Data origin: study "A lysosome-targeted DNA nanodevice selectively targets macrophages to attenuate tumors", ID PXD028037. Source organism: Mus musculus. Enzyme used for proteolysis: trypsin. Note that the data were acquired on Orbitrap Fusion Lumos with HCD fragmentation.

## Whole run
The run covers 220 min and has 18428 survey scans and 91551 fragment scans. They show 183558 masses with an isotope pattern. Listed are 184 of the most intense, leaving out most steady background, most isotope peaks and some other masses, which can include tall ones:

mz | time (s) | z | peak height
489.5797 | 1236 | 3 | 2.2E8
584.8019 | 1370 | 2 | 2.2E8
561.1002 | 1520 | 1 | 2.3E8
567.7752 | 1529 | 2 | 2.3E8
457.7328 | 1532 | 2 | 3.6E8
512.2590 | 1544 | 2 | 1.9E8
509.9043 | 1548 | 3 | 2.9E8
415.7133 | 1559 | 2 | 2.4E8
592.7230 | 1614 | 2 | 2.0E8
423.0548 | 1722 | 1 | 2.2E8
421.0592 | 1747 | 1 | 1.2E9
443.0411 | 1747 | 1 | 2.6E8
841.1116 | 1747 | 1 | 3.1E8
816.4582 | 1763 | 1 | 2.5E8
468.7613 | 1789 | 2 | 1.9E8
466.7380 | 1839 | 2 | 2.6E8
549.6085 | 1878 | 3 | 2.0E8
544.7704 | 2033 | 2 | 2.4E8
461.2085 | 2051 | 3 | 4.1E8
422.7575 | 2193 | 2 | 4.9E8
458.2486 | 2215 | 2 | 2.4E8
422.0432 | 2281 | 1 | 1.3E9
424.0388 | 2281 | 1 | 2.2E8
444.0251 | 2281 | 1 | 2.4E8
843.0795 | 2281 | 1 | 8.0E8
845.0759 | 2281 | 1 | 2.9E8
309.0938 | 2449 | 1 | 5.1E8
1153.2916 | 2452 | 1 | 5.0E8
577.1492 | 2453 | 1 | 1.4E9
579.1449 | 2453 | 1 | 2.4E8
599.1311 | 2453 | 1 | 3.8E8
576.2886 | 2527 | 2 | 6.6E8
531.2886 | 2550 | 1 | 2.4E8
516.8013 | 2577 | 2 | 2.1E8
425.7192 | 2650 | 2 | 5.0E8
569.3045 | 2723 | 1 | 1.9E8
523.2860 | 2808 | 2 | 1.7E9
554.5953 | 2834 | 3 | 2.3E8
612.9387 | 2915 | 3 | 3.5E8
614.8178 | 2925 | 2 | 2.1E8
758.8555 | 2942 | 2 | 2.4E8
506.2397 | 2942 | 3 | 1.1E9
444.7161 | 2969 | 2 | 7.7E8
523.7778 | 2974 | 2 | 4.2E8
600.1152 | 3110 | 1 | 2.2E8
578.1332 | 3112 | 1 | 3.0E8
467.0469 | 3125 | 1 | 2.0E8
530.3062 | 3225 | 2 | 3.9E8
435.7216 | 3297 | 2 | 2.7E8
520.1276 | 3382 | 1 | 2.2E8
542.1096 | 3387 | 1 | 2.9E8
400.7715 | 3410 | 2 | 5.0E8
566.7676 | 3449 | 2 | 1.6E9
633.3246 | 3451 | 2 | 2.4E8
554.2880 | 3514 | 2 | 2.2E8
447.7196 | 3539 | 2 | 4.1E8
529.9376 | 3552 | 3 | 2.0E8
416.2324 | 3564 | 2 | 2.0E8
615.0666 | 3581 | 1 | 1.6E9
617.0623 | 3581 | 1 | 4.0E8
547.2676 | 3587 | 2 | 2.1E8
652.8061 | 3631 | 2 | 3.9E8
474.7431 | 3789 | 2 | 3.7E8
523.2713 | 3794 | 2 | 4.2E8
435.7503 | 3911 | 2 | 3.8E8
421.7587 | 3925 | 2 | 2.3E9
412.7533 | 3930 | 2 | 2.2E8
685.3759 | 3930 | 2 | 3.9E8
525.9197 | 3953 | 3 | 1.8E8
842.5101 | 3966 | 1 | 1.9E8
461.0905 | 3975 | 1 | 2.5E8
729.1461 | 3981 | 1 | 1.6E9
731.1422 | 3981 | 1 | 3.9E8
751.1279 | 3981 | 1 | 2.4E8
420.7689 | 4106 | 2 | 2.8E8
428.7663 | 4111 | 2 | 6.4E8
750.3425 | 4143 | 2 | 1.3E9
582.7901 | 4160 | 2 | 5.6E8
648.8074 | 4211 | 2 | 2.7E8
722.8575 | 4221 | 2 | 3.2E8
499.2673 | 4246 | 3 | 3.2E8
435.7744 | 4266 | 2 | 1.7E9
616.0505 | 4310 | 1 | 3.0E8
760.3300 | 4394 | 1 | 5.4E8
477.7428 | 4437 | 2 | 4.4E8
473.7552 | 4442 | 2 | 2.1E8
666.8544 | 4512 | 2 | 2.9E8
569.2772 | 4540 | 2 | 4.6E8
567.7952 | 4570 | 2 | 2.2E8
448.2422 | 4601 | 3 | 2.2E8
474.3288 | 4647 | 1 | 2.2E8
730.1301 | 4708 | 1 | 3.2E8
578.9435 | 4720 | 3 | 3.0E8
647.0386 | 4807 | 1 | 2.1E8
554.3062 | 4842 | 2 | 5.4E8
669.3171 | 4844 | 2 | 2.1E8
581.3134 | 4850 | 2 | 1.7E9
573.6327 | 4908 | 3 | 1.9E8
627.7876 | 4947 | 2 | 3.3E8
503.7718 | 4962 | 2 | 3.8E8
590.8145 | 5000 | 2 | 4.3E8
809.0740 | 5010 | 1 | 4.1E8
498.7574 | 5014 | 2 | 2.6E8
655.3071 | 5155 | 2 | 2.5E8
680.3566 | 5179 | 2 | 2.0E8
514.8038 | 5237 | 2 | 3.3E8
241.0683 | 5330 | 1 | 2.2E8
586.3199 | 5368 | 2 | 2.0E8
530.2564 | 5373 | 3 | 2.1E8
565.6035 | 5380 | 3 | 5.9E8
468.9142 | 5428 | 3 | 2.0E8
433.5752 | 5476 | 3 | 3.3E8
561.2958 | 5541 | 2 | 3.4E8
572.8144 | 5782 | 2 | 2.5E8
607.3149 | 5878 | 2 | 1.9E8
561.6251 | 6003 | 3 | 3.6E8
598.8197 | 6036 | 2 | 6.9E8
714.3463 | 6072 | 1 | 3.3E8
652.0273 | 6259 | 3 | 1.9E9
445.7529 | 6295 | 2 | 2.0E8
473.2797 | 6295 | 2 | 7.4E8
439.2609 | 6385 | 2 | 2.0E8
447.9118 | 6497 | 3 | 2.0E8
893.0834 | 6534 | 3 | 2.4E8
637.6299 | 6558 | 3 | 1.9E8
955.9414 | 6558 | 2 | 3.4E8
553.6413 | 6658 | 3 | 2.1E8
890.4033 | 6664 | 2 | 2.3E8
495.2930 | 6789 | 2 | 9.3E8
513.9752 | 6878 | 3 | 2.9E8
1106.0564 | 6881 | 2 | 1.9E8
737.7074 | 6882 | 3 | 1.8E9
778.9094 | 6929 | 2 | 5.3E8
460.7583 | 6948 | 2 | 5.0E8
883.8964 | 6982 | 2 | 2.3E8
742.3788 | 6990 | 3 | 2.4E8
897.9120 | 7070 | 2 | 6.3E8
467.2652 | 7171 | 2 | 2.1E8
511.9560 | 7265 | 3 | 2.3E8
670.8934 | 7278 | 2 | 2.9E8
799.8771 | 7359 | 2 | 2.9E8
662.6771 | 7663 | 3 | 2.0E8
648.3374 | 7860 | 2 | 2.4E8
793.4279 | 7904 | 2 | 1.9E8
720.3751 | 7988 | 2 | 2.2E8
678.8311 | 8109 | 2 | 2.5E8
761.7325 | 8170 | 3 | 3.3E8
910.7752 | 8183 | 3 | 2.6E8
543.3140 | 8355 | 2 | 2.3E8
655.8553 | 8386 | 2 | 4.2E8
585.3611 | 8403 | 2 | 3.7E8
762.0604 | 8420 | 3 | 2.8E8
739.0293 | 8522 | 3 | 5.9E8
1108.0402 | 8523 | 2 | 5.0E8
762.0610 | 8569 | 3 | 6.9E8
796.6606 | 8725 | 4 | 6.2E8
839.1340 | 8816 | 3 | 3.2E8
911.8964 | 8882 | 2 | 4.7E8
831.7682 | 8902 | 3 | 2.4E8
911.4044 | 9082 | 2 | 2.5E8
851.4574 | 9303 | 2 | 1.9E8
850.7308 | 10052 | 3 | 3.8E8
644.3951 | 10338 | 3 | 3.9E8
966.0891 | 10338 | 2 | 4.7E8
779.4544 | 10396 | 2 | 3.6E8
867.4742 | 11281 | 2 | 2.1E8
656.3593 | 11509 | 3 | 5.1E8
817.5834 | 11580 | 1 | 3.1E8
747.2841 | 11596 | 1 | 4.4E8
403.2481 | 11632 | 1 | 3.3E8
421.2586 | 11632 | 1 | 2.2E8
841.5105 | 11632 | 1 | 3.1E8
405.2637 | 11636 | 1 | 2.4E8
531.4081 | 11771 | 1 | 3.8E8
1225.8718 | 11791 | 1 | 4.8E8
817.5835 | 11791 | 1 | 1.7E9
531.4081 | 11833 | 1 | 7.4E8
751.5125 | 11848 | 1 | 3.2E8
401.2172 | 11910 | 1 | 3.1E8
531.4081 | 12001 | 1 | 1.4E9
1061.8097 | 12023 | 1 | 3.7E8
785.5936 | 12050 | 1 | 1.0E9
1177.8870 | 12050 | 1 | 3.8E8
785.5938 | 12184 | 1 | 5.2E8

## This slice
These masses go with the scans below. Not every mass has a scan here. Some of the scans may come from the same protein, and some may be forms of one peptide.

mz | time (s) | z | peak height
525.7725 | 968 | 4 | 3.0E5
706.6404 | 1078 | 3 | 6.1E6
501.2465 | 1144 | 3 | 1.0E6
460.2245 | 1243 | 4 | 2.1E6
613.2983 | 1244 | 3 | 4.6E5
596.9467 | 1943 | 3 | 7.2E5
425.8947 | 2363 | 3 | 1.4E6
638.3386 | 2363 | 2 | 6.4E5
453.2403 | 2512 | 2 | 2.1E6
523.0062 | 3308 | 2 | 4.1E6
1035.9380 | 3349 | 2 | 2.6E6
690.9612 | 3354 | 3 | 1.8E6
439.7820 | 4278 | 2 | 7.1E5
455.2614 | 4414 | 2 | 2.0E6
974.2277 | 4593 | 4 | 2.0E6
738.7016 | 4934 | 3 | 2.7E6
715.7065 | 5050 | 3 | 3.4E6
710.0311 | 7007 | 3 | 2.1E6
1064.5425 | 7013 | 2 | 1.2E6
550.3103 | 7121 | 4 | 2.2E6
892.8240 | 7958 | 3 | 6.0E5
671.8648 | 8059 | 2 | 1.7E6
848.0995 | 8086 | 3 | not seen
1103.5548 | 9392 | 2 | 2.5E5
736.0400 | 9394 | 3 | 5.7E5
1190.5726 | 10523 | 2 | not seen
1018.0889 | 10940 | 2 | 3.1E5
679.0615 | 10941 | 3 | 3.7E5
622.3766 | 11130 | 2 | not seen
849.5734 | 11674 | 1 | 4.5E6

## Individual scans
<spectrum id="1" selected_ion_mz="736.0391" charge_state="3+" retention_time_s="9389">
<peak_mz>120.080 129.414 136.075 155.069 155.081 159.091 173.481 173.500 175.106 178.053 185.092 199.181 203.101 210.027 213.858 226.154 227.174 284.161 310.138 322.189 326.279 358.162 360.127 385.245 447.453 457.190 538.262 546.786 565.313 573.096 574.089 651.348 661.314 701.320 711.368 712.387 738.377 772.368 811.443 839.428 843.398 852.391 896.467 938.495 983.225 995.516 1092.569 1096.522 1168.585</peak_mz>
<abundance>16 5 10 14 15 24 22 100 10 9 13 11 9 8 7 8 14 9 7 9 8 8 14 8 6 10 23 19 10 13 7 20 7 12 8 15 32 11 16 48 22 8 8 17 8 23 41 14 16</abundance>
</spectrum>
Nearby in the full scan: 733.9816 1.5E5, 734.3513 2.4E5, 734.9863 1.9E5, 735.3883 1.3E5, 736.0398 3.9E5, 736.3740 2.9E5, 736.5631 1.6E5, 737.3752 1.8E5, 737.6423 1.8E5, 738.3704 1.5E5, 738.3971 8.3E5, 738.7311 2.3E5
Potential peptides:
  LLGTPTEESWPGVTSISEFR [secure]
Labelled peaks:
y2	322.189
y4	538.262
y5	651.348
y6	738.377
y7	839.428
y8	938.495
y9	995.516
y10	1092.569
y10^2	546.786
b2	227.174
b4	385.245
b7	712.387
b10-H2O	1096.522
a2	199.181
PG internal	155.081
PTEE internal	457.190
imm F	120.080
imm W	159.091

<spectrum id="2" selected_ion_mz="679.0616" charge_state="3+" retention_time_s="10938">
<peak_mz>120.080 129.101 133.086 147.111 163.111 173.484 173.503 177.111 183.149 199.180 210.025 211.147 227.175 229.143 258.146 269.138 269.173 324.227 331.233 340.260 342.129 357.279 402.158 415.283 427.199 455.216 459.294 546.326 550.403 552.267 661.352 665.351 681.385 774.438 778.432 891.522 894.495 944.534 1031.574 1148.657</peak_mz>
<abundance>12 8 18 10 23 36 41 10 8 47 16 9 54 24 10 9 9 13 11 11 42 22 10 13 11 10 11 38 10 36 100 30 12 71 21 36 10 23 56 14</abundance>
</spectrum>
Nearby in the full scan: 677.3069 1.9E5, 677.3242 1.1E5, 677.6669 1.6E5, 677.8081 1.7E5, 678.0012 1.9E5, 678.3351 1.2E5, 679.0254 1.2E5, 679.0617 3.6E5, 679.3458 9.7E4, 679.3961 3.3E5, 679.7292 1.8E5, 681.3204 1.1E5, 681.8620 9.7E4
Potential peptides:
  LLLPEDPLISGLLN(deam)SQALK [secure]
Labelled peaks:
y1	147.111
y3	331.233
y4	459.294
y5	546.326
y6	661.352
y7	774.438
y9	944.534
y10	1031.574
b2	227.175
b3	340.260
b6	681.385
b7	778.432
b8	891.522
b11	1148.657
a2	199.180
ISG internal	258.146
LLP internal	324.227
PED internal	342.129
LPED internal	455.216
PEDPL internal	552.267
PEDPLI internal	665.351

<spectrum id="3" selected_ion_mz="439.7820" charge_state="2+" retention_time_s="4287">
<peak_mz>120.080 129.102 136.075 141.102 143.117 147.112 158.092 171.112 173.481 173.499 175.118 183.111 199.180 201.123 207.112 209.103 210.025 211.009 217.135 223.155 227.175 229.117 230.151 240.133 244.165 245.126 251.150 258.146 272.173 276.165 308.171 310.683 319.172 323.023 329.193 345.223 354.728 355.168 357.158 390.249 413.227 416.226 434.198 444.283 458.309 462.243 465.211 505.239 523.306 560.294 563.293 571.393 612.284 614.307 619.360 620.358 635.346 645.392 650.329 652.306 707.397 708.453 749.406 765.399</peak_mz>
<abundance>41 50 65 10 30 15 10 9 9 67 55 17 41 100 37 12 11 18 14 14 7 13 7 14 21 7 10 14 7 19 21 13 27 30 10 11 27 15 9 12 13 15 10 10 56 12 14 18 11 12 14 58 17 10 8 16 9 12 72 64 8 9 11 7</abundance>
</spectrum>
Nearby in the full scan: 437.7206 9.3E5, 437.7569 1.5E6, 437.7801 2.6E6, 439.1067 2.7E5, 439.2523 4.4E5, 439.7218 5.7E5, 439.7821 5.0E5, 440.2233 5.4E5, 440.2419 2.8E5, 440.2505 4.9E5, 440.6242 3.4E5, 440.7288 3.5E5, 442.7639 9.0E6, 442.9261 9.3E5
Potential peptides:
  VAHILGIR [secure]
Labelled peaks:
y1	175.118
y3	345.223
y4	458.309
y5	571.393
y6	708.453
y6^2	354.728
y7^2	390.249
b2	171.112
b3	308.171
y1-NH3	158.092
a2	143.117

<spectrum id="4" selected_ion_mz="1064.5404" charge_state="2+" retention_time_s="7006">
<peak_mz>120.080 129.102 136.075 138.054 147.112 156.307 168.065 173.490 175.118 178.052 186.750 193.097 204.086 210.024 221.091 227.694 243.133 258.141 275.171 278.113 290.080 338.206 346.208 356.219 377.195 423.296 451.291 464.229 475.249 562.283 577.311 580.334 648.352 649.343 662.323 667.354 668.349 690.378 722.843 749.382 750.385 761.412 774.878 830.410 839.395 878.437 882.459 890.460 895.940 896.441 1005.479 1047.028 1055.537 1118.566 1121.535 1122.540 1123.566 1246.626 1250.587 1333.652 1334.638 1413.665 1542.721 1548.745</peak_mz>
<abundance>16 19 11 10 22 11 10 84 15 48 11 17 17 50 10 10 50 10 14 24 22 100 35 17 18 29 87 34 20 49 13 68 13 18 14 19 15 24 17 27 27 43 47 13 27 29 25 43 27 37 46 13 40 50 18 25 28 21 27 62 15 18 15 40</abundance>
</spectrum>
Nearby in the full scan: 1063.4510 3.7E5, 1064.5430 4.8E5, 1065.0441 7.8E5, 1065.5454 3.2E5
Potential peptides:
  (pyro)-QLLLESQSQLDEAKSEAQK [secure]
Labelled peaks:
y1	147.112
y2	275.171
y3	346.208
y4	475.249
y5	562.283
y6	690.378
y7	761.412
y8	890.460
y9	1005.479
y10	1118.566
y11	1246.626
y12	1333.652
y14	1548.745
y14^2	774.878
y15^2	839.395
y16^2	895.940
b3	338.206
b4	451.291
b5	580.334
b8	882.459
y1-H2O	129.102
y2-NH3	258.141
y13-NH3^2	722.843
a4	423.296
prec-H2O^2	1055.537
LE internal	243.133
LLE internal	356.219
y16^2 13C	896.441

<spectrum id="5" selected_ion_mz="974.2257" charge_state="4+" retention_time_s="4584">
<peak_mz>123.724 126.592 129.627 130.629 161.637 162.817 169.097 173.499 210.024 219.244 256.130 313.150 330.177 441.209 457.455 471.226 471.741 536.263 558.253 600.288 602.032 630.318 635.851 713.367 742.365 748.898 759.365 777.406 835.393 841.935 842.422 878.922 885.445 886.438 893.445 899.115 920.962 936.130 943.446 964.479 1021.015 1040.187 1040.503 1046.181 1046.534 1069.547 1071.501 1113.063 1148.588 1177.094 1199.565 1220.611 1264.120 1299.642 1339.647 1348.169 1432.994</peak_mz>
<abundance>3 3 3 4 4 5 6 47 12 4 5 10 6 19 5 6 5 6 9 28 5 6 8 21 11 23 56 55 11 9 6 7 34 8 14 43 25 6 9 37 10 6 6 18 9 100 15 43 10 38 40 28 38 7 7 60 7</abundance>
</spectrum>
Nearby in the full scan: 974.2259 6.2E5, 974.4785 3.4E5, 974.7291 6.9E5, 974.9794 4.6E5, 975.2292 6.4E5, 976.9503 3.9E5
Potential peptides:
  KANSTQEPSQQPASSGASPLSASEGPESPGSSRPSVAGLR [secure]
Labelled peaks:
y13^2	635.851
y15^2	748.898
y16^2	777.406
y17^2	841.935
y18^2	885.445
y19^2	920.962
y20^2	964.479
y21^2	1021.015
y22^2	1069.547
y22^3	713.367
y23^2	1113.063
y24^2	1148.588
y25^2	1177.094
y26^2	1220.611
y27^2	1264.120
y28^2	1299.642
y29^2	1348.169
y29^3	899.115
b6	630.318
b7	759.365
b9	943.446
b10	1071.501
b10^2	536.263
b11	1199.565
b11^2	600.288
b17^2	835.393
y29-NH3^2	1339.647
PA internal	169.097
PAS internal	256.130
PSQ internal	313.150
PSQQ internal	441.209

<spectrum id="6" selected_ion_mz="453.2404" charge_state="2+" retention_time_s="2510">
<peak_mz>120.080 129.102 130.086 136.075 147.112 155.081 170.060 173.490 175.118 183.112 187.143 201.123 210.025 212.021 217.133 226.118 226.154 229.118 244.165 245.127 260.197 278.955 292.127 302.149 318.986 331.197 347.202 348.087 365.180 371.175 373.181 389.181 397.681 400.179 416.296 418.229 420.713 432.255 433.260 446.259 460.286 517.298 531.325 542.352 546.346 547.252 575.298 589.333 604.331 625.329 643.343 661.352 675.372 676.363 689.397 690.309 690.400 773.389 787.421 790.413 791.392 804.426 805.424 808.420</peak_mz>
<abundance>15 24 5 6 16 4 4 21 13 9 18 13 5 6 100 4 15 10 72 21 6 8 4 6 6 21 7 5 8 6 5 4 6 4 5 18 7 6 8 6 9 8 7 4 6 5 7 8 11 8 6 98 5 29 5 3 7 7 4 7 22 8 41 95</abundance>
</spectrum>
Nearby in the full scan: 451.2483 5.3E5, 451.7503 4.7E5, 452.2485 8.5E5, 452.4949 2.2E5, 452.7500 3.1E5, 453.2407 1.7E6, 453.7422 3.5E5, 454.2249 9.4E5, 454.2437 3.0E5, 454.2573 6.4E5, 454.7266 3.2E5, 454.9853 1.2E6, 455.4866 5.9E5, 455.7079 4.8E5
Potential peptides:
  PFGSVSSPK [secure]
Labelled peaks:
y1	147.112
y2	244.165
y3	331.197
y4	418.229
y5	517.298
y6	604.331
y7	661.352
y8	808.420
b2	245.127
b3	302.149
b4	389.181
y1-H2O	129.102
y1-NH3	130.086
y2-H2O	226.154
y7-H2O	643.343
y8-H2O	790.413
y8-NH3	791.392
b4-H2O	371.175
a2	217.133
FGS internal	292.127
imm F	120.080

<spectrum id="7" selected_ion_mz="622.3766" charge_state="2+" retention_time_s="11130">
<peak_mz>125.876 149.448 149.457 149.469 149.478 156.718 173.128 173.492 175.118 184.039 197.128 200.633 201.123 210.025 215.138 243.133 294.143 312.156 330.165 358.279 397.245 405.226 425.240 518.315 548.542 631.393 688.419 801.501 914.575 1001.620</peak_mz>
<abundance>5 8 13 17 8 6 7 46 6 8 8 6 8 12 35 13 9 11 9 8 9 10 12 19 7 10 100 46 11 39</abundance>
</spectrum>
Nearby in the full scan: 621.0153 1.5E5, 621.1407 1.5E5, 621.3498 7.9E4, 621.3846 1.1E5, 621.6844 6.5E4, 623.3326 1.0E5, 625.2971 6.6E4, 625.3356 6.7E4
Potential peptides:
  ELSLLGLLVMR [secure]
Labelled peaks:
y1	175.118
y3	405.226
y4	518.315
y5	631.393
y6	688.419
y7	801.501
y8	914.575
y9	1001.620
b2	243.133
b3	330.165
b3-H2O	312.156
b4-H2O	425.240
a2	215.138
LS-CO internal	173.128
LS internal	201.123

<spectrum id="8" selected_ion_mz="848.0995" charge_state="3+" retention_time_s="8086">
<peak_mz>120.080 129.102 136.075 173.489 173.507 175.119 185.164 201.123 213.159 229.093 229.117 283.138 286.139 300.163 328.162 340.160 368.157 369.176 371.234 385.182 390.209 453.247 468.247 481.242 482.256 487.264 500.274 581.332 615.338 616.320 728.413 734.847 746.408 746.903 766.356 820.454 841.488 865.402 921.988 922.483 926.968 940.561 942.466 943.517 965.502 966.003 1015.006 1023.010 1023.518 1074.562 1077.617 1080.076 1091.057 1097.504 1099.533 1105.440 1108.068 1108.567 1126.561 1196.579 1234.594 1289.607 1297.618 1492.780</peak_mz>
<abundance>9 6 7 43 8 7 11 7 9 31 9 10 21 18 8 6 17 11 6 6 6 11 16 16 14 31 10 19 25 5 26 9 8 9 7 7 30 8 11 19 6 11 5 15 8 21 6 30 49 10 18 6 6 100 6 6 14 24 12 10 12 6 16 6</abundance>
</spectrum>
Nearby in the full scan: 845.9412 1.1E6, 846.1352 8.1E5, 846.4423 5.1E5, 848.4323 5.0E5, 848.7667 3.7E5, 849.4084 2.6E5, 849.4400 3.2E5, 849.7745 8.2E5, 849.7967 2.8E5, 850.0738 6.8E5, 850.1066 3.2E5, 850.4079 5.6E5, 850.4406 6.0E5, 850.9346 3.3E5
Potential peptides:
  GGNVGINSFGFGGSN(deam)VHVILQPNTR [uncertain]
  GGNVGIN(deam)SFGFGGSNVHVILQPNTR [uncertain]
The fragments leave the site open.
Labelled peaks for the first candidate:
y1	175.119
y3	390.209
y4	487.264
y6	728.413
y7	841.488
y8	940.561
y9	1077.617
y14	1492.780
y14^2	746.903
y17^2	922.483
y18^2	966.003
y19^2	1023.010
y21^2	1108.068
b3	229.093
b4	328.162
b5	385.182
y21-NH3^2	1099.533
b5-NH3	368.157
b6-NH3	481.242
QPN internal	340.160
LQPN internal	453.247
imm F	120.080
y19^2 13C	1023.518
y21^2 13C	1108.567

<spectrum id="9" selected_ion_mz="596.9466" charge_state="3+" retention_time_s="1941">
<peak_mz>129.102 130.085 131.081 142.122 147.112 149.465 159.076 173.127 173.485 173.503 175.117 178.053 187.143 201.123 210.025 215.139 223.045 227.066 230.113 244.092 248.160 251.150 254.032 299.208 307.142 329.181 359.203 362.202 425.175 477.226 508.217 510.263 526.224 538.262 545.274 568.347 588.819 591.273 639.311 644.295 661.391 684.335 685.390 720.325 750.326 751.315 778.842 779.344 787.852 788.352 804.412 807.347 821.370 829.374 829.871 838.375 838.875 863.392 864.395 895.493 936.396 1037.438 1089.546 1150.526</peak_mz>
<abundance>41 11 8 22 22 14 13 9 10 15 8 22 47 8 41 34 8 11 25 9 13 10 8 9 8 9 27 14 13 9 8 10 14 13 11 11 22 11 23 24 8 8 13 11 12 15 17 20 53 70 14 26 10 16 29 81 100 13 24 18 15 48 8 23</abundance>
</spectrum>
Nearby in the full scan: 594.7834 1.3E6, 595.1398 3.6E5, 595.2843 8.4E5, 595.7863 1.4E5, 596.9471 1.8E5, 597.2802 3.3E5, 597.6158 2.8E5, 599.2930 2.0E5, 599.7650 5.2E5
Potential peptides:
  ITGTEHLTESENDNTK [secure]
Labelled peaks:
y1	147.112
y2	248.160
y3	362.202
y4	477.226
y5	591.273
y6	720.325
y7	807.347
y8	936.396
y9	1037.438
y10	1150.526
y11^2	644.295
y14^2	787.852
y15^2	838.375
b2	215.139
b6	639.311
y1-H2O	129.102
y1-NH3	130.085
y4-H2O^2	230.113
y13-H2O^2	750.326
y14-H2O^2	778.842
y14-NH3^2	779.344
y15-H2O^2	829.374
y15-NH3^2	829.871
a2	187.143
TG-CO internal	131.081
TG internal	159.076
EN internal	244.092
HL internal	251.150
GTEH internal	425.175
y14^2 13C	788.352
y15^2 13C	838.875

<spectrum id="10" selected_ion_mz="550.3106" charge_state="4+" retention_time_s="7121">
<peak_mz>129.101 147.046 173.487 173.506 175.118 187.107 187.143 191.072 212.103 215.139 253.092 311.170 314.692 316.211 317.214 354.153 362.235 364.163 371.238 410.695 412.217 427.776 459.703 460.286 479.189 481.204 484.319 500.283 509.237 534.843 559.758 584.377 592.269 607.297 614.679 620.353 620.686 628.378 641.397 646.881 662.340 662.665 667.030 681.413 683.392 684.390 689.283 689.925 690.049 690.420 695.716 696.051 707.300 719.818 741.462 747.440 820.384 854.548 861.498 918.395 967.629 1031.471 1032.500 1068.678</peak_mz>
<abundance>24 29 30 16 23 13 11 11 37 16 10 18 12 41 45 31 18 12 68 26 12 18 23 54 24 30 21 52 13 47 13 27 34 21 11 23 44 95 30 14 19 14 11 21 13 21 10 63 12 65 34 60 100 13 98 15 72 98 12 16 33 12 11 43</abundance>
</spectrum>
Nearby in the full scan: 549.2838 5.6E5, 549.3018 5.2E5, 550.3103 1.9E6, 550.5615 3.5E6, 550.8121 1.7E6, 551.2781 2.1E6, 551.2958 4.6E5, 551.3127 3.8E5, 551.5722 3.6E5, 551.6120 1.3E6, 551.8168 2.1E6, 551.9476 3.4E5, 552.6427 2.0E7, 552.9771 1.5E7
Potential peptides:
  IPEHDLDPNVTIILKEPVR [secure]
Labelled peaks:
y1	175.118
y3	371.238
y4	500.283
y5	628.378
y5^2	314.692
y6	741.462
y7	854.548
y7^2	427.776
y8	967.629
y8^2	484.319
y9	1068.678
y9^2	534.843
y10^2	584.377
y11^2	641.397
y12^2	689.925
y12^3	460.286
y13^2	747.440
y15^2	861.498
y16^3	620.353
y18^3	695.716
b5	592.269
b7	820.384
b7^2	410.695
b9	1031.471
y12-NH3^2	681.413
b11-H2O^2	607.297
TI-CO internal	187.143
PN internal	212.103
TI internal	215.139
HD internal	253.092
PNV internal	311.170
PEH internal	364.163
PNVT internal	412.217
PEHD internal	479.189
HDLD internal	481.204
PEHDLD internal	707.300
y16^3 13C	620.686
y12^2 13C	690.420
y18^3 13C	696.051

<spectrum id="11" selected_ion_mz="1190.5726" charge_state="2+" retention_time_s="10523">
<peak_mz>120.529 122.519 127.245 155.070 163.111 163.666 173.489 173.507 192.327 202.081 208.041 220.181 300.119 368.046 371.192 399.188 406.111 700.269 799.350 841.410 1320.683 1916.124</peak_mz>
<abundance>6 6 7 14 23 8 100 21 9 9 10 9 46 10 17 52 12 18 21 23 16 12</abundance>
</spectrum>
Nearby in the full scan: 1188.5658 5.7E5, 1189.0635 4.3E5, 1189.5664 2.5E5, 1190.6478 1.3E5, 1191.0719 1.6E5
Potential peptides:
  (ac)-AADVEGDVYVLVEHPFEYTGK [probable]
Labelled peaks:
y7	841.410
b3	300.119
b4	399.188
b8	799.350
a4	371.192

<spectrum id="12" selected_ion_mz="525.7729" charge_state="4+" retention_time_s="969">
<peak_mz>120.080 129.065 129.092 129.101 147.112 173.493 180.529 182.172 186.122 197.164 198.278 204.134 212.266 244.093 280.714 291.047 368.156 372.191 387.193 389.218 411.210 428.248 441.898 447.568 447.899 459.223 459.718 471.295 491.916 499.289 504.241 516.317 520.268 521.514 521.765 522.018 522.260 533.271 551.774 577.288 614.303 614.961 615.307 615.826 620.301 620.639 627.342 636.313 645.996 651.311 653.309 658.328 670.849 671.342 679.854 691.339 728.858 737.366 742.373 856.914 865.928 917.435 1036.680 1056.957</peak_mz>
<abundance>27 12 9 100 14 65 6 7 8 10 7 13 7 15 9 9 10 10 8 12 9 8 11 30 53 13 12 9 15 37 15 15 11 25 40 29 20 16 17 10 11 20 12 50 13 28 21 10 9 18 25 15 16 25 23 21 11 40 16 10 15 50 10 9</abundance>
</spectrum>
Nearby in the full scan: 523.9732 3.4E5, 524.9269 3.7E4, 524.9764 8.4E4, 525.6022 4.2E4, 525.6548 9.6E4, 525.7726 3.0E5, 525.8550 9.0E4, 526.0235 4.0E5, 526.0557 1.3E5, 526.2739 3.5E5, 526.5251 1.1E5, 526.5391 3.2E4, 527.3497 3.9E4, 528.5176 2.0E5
Potential peptides:
  KIEGAQN(deam)QGKKPEGTSNQGK [secure]
Labelled peaks:
y1	147.112
y2	204.134
y5	533.271
y7	691.339
y9	917.435
y9^2	459.223
y12^2	615.826
y13^2	679.854
y14^2	737.366
y14^3	491.916
y17^3	577.288
y18^3	620.301
b4	428.248
b5	499.289
b6	627.342
b7	742.373
y1-H2O	129.101
y2-H2O	186.122
y13-H2O^2	670.849
y13-NH3^2	671.342
y14-NH3^2	728.858
y17-NH3^2	856.914
a5	471.295
prec-NH3^4	521.514
prec-NH3^4 13C	521.765
prec-NH3^4 13C2	522.018
y18^3 13C	620.639

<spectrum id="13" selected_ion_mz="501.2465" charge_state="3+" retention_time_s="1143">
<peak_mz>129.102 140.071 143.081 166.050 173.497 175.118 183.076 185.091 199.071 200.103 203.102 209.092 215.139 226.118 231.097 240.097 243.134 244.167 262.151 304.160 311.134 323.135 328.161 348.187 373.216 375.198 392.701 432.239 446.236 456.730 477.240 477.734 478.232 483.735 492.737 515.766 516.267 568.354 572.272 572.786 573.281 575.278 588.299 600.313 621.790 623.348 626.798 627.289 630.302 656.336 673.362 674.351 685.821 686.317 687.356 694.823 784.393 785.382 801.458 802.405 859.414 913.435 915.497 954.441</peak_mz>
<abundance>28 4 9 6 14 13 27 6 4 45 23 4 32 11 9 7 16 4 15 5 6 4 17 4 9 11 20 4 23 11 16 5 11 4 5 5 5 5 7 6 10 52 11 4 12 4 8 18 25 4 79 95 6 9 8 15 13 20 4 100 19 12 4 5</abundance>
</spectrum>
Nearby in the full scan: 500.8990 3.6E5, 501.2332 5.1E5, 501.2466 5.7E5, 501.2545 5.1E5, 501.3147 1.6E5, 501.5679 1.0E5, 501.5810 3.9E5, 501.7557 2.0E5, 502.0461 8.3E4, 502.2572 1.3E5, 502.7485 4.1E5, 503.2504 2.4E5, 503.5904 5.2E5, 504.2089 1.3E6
Potential peptides:
  LEN(deam)NDNKPVTNSR [uncertain]
  LENN(deam)DNKPVTNSR [uncertain]
The fragments leave the site open.
Labelled peaks for the first candidate:
y1	175.118
y2	262.151
y4	477.240
y6	673.362
y7	801.458
y8	915.497
y9^2	515.766
y10^2	572.786
y11^2	630.302
y12^2	694.823
b2	243.134
y6-NH3	656.336
y11-NH3^2	621.790
y12-H2O^2	685.821
a2	215.139
y9^2 13C	516.267
y12-H2O^2 13C	686.317

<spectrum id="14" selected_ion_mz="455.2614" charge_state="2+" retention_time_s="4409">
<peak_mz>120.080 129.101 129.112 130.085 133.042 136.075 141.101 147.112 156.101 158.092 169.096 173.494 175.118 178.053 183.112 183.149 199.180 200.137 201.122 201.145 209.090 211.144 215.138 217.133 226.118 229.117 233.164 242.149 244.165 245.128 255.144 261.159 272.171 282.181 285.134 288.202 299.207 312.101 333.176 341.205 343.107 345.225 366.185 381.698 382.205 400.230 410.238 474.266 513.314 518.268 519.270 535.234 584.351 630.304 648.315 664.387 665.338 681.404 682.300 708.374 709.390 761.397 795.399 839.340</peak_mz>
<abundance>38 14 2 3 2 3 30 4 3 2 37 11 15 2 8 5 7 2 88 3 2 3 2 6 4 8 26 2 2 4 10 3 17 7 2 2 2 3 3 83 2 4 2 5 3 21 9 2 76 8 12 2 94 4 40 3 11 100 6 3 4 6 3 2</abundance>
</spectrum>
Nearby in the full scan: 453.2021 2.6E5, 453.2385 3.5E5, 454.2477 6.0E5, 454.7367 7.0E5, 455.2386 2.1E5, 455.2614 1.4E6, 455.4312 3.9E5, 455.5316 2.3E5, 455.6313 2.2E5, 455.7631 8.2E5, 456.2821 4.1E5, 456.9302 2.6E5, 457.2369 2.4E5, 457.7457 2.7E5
Potential peptides:
  DLPAIQPR [secure]
Labelled peaks:
y1	175.118
y2	272.171
y3	400.230
y4	513.314
y5	584.351
y6	681.404
y6^2	341.205
b2	229.117
y1-NH3	158.092
y2-NH3	255.144
a2	201.122
PA-CO internal	141.101
PA internal	169.096
LP-CO internal	183.149
LP internal	211.144
QP internal	226.118
IQ internal	242.149
LPA internal	282.181
PAIQ internal	410.238
imm R	129.112

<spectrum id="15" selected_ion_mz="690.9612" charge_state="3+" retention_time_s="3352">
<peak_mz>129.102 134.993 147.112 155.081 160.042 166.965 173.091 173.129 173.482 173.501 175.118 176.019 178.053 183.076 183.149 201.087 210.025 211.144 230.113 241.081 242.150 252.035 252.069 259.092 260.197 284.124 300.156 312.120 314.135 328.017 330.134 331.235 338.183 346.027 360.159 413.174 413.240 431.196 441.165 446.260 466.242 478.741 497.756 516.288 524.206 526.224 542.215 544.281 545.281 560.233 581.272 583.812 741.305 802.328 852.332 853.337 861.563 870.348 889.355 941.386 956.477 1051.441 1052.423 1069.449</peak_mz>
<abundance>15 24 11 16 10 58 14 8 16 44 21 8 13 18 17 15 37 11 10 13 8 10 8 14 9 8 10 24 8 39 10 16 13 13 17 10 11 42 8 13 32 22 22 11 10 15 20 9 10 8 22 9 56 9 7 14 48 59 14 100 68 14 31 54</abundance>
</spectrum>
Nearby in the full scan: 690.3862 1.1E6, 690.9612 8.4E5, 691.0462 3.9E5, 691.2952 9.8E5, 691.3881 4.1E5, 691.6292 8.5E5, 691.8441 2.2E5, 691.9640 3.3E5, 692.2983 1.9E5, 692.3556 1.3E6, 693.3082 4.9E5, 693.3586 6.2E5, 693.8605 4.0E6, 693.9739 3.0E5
Potential peptides:
  EAEETQNSLQAEC(cam)DQYR [secure]
Labelled peaks:
y1	175.118
y2	338.183
y3	466.242
y4	581.272
y5	741.305
y6	870.348
y7	941.386
y8	1069.449
b2	201.087
b3	330.134
b5	560.233
b7	802.328
b8	889.355
y6-H2O	852.332
y6-NH3	853.337
y8-H2O	1051.441
y8-NH3	1052.423
y8-H2O^2	526.224
b2-H2O	183.076
b3-H2O	312.120
b4-H2O	441.165
b5-H2O	542.215
a2	173.091
EE-H2O internal	241.081
LQ internal	242.150
EE internal	259.092

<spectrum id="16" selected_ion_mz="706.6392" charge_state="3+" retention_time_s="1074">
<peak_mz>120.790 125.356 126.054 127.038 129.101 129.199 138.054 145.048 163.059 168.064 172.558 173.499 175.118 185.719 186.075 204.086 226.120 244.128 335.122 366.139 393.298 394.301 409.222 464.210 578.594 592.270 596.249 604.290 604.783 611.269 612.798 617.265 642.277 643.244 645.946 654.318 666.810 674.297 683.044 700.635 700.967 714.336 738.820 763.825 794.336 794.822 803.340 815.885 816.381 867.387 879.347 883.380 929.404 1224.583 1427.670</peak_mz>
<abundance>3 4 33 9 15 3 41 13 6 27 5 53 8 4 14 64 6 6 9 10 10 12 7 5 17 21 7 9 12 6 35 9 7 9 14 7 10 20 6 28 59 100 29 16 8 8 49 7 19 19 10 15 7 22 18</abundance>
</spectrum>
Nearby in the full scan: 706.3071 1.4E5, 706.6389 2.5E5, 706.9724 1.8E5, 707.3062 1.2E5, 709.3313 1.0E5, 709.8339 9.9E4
Potential peptides:
  (pyro)-QASDKEERPSQGDDSENSR [probable]
Labelled peaks:
y1	175.118
y5	592.270
y8	879.347
y11^2	596.249
y12^2	674.297
y13^2	738.820
y14^2	803.340
y15^2	867.387
y17^3	645.946
b6	642.277
b8^2	464.210
b14^2	763.825
y14-H2O^2	794.336
y14-NH3^2	794.822
b11-H2O^2	611.269
prec-H2O^3	700.635
prec-NH3^3	700.967

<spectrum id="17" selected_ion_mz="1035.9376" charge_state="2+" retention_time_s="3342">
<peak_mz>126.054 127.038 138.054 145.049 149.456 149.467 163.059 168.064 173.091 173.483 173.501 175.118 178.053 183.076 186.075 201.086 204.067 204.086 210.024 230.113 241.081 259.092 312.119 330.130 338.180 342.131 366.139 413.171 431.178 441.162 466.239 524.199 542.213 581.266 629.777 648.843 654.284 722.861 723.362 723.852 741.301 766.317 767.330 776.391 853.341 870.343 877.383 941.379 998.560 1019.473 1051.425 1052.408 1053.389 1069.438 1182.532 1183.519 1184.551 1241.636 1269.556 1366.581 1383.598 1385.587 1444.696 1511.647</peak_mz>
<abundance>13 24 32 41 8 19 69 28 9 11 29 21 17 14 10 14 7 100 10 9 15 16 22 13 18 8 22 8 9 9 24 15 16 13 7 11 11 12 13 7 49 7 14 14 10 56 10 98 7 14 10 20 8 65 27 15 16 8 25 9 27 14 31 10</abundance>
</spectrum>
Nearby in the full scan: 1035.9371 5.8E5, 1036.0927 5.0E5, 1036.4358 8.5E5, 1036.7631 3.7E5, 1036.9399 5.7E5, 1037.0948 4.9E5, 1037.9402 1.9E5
The same neutral mass as scan 15, in a different charge state and at about the same time. Shared peaks include that scan's y1, y2, y3, y4, y5, y6, y7 and y8.
Potential peptides:
  EAEETQNSLQAEC(cam)DQYR [secure]
Labelled peaks:
y1	175.118
y2	338.180
y3	466.239
y4	581.266
y5	741.301
y6	870.343
y7	941.379
y8	1069.438
y9	1182.532
y10	1269.556
y11	1383.598
y12	1511.647
b2	201.086
b3	330.130
y8-H2O	1051.425
y8-NH3	1052.408
y11-NH3	1366.581
b2-H2O	183.076
b3-H2O	312.119
b4-H2O	441.162
b5-H2O	542.213
b11-H2O	1183.519
a2	173.091
TQ internal	230.113
EE-H2O internal	241.081
EE internal	259.092
AEET internal	431.178

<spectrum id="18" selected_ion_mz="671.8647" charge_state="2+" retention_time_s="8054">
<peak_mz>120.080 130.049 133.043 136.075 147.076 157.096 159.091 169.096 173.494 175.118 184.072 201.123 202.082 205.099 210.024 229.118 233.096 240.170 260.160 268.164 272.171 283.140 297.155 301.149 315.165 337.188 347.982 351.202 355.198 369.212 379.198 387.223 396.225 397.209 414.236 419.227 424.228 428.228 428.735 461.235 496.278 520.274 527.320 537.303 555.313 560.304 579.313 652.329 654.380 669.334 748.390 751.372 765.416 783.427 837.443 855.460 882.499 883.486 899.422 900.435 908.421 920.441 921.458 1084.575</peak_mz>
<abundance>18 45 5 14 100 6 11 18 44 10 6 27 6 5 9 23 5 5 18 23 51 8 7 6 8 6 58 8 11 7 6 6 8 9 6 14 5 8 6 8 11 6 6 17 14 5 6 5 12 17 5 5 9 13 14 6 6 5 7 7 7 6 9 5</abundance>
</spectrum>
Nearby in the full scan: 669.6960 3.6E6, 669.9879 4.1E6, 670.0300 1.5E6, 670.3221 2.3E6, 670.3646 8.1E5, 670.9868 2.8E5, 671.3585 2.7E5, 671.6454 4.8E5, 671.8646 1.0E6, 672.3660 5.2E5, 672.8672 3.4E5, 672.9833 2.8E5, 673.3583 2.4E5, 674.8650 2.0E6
Potential peptides:
  VEPAVSSIVNSIQ [secure]
Labelled peaks:
y1	147.076
y2	260.160
y4	461.235
y5	560.304
b2	229.118
b4	397.209
b5	496.278
b8	783.427
b9	882.499
y1-NH3	130.049
b4-H2O	379.198
b7-H2O	652.329
b8-H2O	765.416
a2	201.123
a4	369.212
PAV internal	268.164
VNS-H2O internal	283.140
NSI-H2O internal	297.155
VNS internal	301.149
NSI internal	315.165
PAVS internal	355.198
VSSI internal	387.223
SIVN internal	414.236
PAVSSI internal	555.313

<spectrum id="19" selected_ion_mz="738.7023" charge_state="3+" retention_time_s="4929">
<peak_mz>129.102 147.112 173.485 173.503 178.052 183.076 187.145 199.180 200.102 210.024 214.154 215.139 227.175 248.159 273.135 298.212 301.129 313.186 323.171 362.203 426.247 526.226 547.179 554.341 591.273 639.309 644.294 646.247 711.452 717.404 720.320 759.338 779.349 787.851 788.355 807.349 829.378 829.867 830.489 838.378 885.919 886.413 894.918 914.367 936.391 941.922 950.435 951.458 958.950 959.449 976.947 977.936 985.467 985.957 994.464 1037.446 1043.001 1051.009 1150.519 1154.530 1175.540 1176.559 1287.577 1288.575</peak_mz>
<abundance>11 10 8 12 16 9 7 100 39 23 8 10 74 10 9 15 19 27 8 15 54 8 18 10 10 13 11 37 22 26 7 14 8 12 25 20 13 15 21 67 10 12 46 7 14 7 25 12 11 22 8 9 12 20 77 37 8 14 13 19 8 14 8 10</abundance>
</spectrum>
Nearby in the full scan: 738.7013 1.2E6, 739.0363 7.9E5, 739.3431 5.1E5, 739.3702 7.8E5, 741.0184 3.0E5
Relative to scan 9, the neutral mass is about 425.27 Da heavier. Shared peaks include that scan's y6, y7, y8, y9, y10, y11^2, y14^2 and y15^2.
Potential peptides:
  ILAQITGTEHLTESENDNTK [secure]
Labelled peaks:
y1	147.112
y2	248.159
y3	362.203
y5	591.273
y6	720.320
y7	807.349
y8	936.391
y9	1037.446
y10	1150.519
y11	1287.577
y11^2	644.294
y13^2	759.338
y14^2	787.851
y15^2	838.378
y16^2	894.918
y17^2	958.950
y18^2	994.464
y19^2	1051.009
b2	227.175
b3	298.212
y1-H2O	129.102
y14-NH3^2	779.349
y15-H2O^2	829.378
y15-NH3^2	829.867
y16-H2O^2	885.919
y16-NH3^2	886.413
y17-NH3^2	950.435
y18-H2O^2	985.467
y18-NH3^2	985.957
a2	199.180
IT-CO internal	187.145
AQ internal	200.102
IT internal	215.139
LAQ internal	313.186
y17^2 13C	959.449
y11 13C	1288.575

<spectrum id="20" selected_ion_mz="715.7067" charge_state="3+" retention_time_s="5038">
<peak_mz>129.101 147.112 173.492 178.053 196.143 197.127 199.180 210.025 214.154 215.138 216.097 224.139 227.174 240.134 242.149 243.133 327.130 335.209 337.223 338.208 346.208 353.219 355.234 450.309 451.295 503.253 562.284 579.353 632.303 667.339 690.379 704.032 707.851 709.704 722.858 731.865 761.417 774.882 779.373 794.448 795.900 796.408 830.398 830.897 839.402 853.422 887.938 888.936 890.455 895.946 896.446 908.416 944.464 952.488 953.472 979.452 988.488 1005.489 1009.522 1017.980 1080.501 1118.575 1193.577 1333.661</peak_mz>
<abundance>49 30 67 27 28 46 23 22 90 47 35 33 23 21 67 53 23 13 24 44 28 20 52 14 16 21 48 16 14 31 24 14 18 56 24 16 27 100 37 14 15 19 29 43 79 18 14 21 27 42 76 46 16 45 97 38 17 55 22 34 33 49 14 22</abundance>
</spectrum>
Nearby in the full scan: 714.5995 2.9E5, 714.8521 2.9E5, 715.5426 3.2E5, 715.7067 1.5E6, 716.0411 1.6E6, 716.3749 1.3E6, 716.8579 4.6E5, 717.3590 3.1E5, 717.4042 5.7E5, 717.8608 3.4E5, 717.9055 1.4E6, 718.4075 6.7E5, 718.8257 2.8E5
Relative to scan 4, the neutral mass is about 17.03 Da heavier. The peaks in common include scan 4's y7, y8, y9, y10, y12, y14^2, y15^2 and y16^2. Shifted by that mass: that scan's b3 to 355.234.
Potential peptides:
  QLLLESQSQLDEAKSEAQK [secure]
Labelled peaks:
y1	147.112
y3	346.208
y5	562.284
y6	690.379
y7	761.417
y8	890.455
y9	1005.489
y9^2	503.253
y10	1118.575
y12	1333.661
y12^2	667.339
y14^2	774.882
y15^2	839.402
y16^2	895.946
y17^2	952.488
b2	242.149
b3	355.234
y1-H2O	129.101
y13-NH3^2	722.858
y15-H2O^2	830.398
y15-NH3^2	830.897
b2-H2O	224.139
b3-H2O	337.223
b3-NH3	338.208
b4-H2O	450.309
b4-NH3	451.295
b5-H2O	579.353
b7-H2O	794.448
b9-H2O	1009.522
a2	214.154
prec-H2O^3	709.704
LL-CO internal	199.180
LE-CO internal	215.138
SQ internal	216.097
LL internal	227.174
LE internal	243.133
y16^2 13C	896.446

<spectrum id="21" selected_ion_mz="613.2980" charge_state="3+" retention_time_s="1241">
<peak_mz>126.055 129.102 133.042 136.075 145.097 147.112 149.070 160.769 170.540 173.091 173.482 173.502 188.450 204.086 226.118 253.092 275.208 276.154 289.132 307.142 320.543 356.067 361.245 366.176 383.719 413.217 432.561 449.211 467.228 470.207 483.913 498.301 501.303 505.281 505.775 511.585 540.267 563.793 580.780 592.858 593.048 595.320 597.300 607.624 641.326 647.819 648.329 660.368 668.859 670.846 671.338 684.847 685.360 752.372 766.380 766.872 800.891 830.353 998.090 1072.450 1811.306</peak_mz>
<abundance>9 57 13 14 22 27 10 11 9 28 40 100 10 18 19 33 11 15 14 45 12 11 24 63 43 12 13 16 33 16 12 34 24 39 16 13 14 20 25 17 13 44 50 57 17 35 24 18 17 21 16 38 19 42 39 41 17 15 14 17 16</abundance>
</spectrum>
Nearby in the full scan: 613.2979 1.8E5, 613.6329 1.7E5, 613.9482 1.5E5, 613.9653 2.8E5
Potential peptides:
  RRPQLDKDQC(cam)AYC(cam)K [probable]
Labelled peaks:
y1	147.112
y2	307.142
y3	470.207
y8	1072.450
b6^2	383.719
b8^2	505.281
b11^2	684.847
b12^2	766.380
y1-H2O	129.102
y2-H2O	289.132
prec-NH3^3	607.624
imm C(cam)	133.042
imm Y	136.075

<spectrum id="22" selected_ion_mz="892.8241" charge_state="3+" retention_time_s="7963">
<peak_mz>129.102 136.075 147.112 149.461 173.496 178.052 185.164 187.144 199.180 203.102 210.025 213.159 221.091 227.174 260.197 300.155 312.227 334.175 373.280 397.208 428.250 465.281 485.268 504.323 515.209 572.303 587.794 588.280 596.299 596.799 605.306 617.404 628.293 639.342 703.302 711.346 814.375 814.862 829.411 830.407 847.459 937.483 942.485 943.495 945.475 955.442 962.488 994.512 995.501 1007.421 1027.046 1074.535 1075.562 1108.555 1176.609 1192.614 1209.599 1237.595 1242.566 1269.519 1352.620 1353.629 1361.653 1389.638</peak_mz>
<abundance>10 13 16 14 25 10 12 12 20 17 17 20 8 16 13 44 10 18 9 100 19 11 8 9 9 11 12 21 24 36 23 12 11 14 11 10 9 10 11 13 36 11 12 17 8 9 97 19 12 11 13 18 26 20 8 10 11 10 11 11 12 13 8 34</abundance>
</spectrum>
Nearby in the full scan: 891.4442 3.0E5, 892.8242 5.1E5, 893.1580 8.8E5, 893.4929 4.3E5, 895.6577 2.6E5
Potential peptides: none found

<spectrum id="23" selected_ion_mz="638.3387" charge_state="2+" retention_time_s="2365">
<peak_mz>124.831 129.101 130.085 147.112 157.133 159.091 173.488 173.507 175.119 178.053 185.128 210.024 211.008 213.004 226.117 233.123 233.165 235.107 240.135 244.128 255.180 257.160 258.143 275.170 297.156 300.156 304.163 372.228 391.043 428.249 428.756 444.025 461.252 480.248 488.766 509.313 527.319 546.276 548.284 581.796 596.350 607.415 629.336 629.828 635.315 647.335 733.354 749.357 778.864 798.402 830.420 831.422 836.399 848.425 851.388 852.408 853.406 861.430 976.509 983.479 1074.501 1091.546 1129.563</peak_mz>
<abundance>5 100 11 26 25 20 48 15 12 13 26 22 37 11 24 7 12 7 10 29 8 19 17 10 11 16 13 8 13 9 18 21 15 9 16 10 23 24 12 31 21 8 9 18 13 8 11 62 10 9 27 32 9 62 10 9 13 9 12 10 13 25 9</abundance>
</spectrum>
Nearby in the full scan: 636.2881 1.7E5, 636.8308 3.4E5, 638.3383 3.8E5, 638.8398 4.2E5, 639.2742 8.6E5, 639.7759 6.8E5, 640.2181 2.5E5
Potential peptides:
  LADKVNSSWQK [secure]
Labelled peaks:
y1	147.112
y2	275.170
y3	461.252
y4	548.284
y5	635.315
y6	749.357
y7	848.425
y8	976.509
y8^2	488.766
y9	1091.546
y9^2	546.276
y10^2	581.796
b2	185.128
b3	300.156
b4	428.249
b5	527.319
b10	1129.563
y1-H2O	129.101
y1-NH3	130.085
y2-H2O	257.160
y2-NH3	258.143
y7-H2O	830.420
y8-NH3^2	480.248
b5-H2O	509.313
b8-NH3	798.402
b9-H2O	983.479
a2	157.133
prec-H2O^2	629.336
prec-NH3^2	629.828
DK internal	244.128
imm W	159.091

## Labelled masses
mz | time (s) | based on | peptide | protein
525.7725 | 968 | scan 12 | KIEGAQN(deam)QGKKPEGTSNQGK | Rrbp1
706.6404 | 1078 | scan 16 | (pyro)-QASDKEERPSQGDDSENSR | Afdn
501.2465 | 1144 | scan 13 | LEN(deam)NDNKPVTNSR (site uncertain) | Ythdf3 (or a close relative)
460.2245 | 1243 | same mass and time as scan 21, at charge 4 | RRPQLDKDQC(cam)AYC(cam)K | gag-pro-pol
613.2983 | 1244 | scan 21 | RRPQLDKDQC(cam)AYC(cam)K | gag-pro-pol
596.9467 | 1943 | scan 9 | ITGTEHLTESENDNTK | Pdlim5
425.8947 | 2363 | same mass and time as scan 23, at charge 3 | LADKVNSSWQK | Plpbp
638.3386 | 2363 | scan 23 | LADKVNSSWQK | Plpbp
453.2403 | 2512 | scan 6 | PFGSVSSPK | Pdlim5
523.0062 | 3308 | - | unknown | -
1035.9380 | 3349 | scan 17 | EAEETQNSLQAEC(cam)DQYR | Rrbp1
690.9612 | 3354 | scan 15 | EAEETQNSLQAEC(cam)DQYR | Rrbp1
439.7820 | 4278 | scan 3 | VAHILGIR | Fasn
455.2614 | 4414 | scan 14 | DLPAIQPR | Plpbp
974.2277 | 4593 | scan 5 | KANSTQEPSQQPASSGASPLSASEGPESPGSSRPSVAGLR | Pdlim5
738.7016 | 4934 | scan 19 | ILAQITGTEHLTESENDNTK | Pdlim5
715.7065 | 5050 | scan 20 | QLLLESQSQLDEAKSEAQK | Rrbp1
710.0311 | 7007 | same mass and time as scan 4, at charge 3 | (pyro)-QLLLESQSQLDEAKSEAQK | Rrbp1
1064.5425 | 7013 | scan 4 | (pyro)-QLLLESQSQLDEAKSEAQK | Rrbp1
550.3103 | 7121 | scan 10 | IPEHDLDPNVTIILKEPVR | Rrbp1
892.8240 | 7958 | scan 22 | unknown | -
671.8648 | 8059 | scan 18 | VEPAVSSIVNSIQ | Rrbp1
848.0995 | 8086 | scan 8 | GGNVGINSFGFGGSN(deam)VHVILQPNTR (site uncertain) | Fasn
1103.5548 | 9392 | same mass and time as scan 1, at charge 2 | LLGTPTEESWPGVTSISEFR | Cdk18
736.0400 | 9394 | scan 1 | LLGTPTEESWPGVTSISEFR | Cdk18
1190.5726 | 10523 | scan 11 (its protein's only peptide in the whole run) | (ac)-AADVEGDVYVLVEHPFEYTGK | Arhgap27 (rests on one peptide)
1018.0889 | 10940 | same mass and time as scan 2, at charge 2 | LLLPEDPLISGLLN(deam)SQALK | Fasn
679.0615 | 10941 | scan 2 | LLLPEDPLISGLLN(deam)SQALK | Fasn
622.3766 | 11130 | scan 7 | ELSLLGLLVMR | Atp13a2
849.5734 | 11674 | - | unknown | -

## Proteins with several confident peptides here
- Scans 2, 3 and 8: 3 peptides of Fatty acid synthase (Fasn, P19096). These scans cover residues 385-409, 1202-1220 and 2125-2132 of its 2504 residues.
- Scans 4, 10, 12, 15, 17, 18 and 20: 5 peptides of Ribosome-binding protein 1 (Rrbp1, Q99PL5). These scans cover residues 83-101, 149-161, 431-450, 1315-1331 and 1427-1445 of its 1605 residues.
- Scans 5, 6, 9 and 19: 4 peptides of PDZ and LIM domain protein 5 (Pdlim5, Q8CI51). These scans cover residues 131-139 and 285-344 of its 591 residues.
- Scans 14 and 23: 2 peptides of Pyridoxal phosphate homeostasis protein (Plpbp, Q9Z2Y8). These scans cover residues 34-41 and 122-132 of its 274 residues.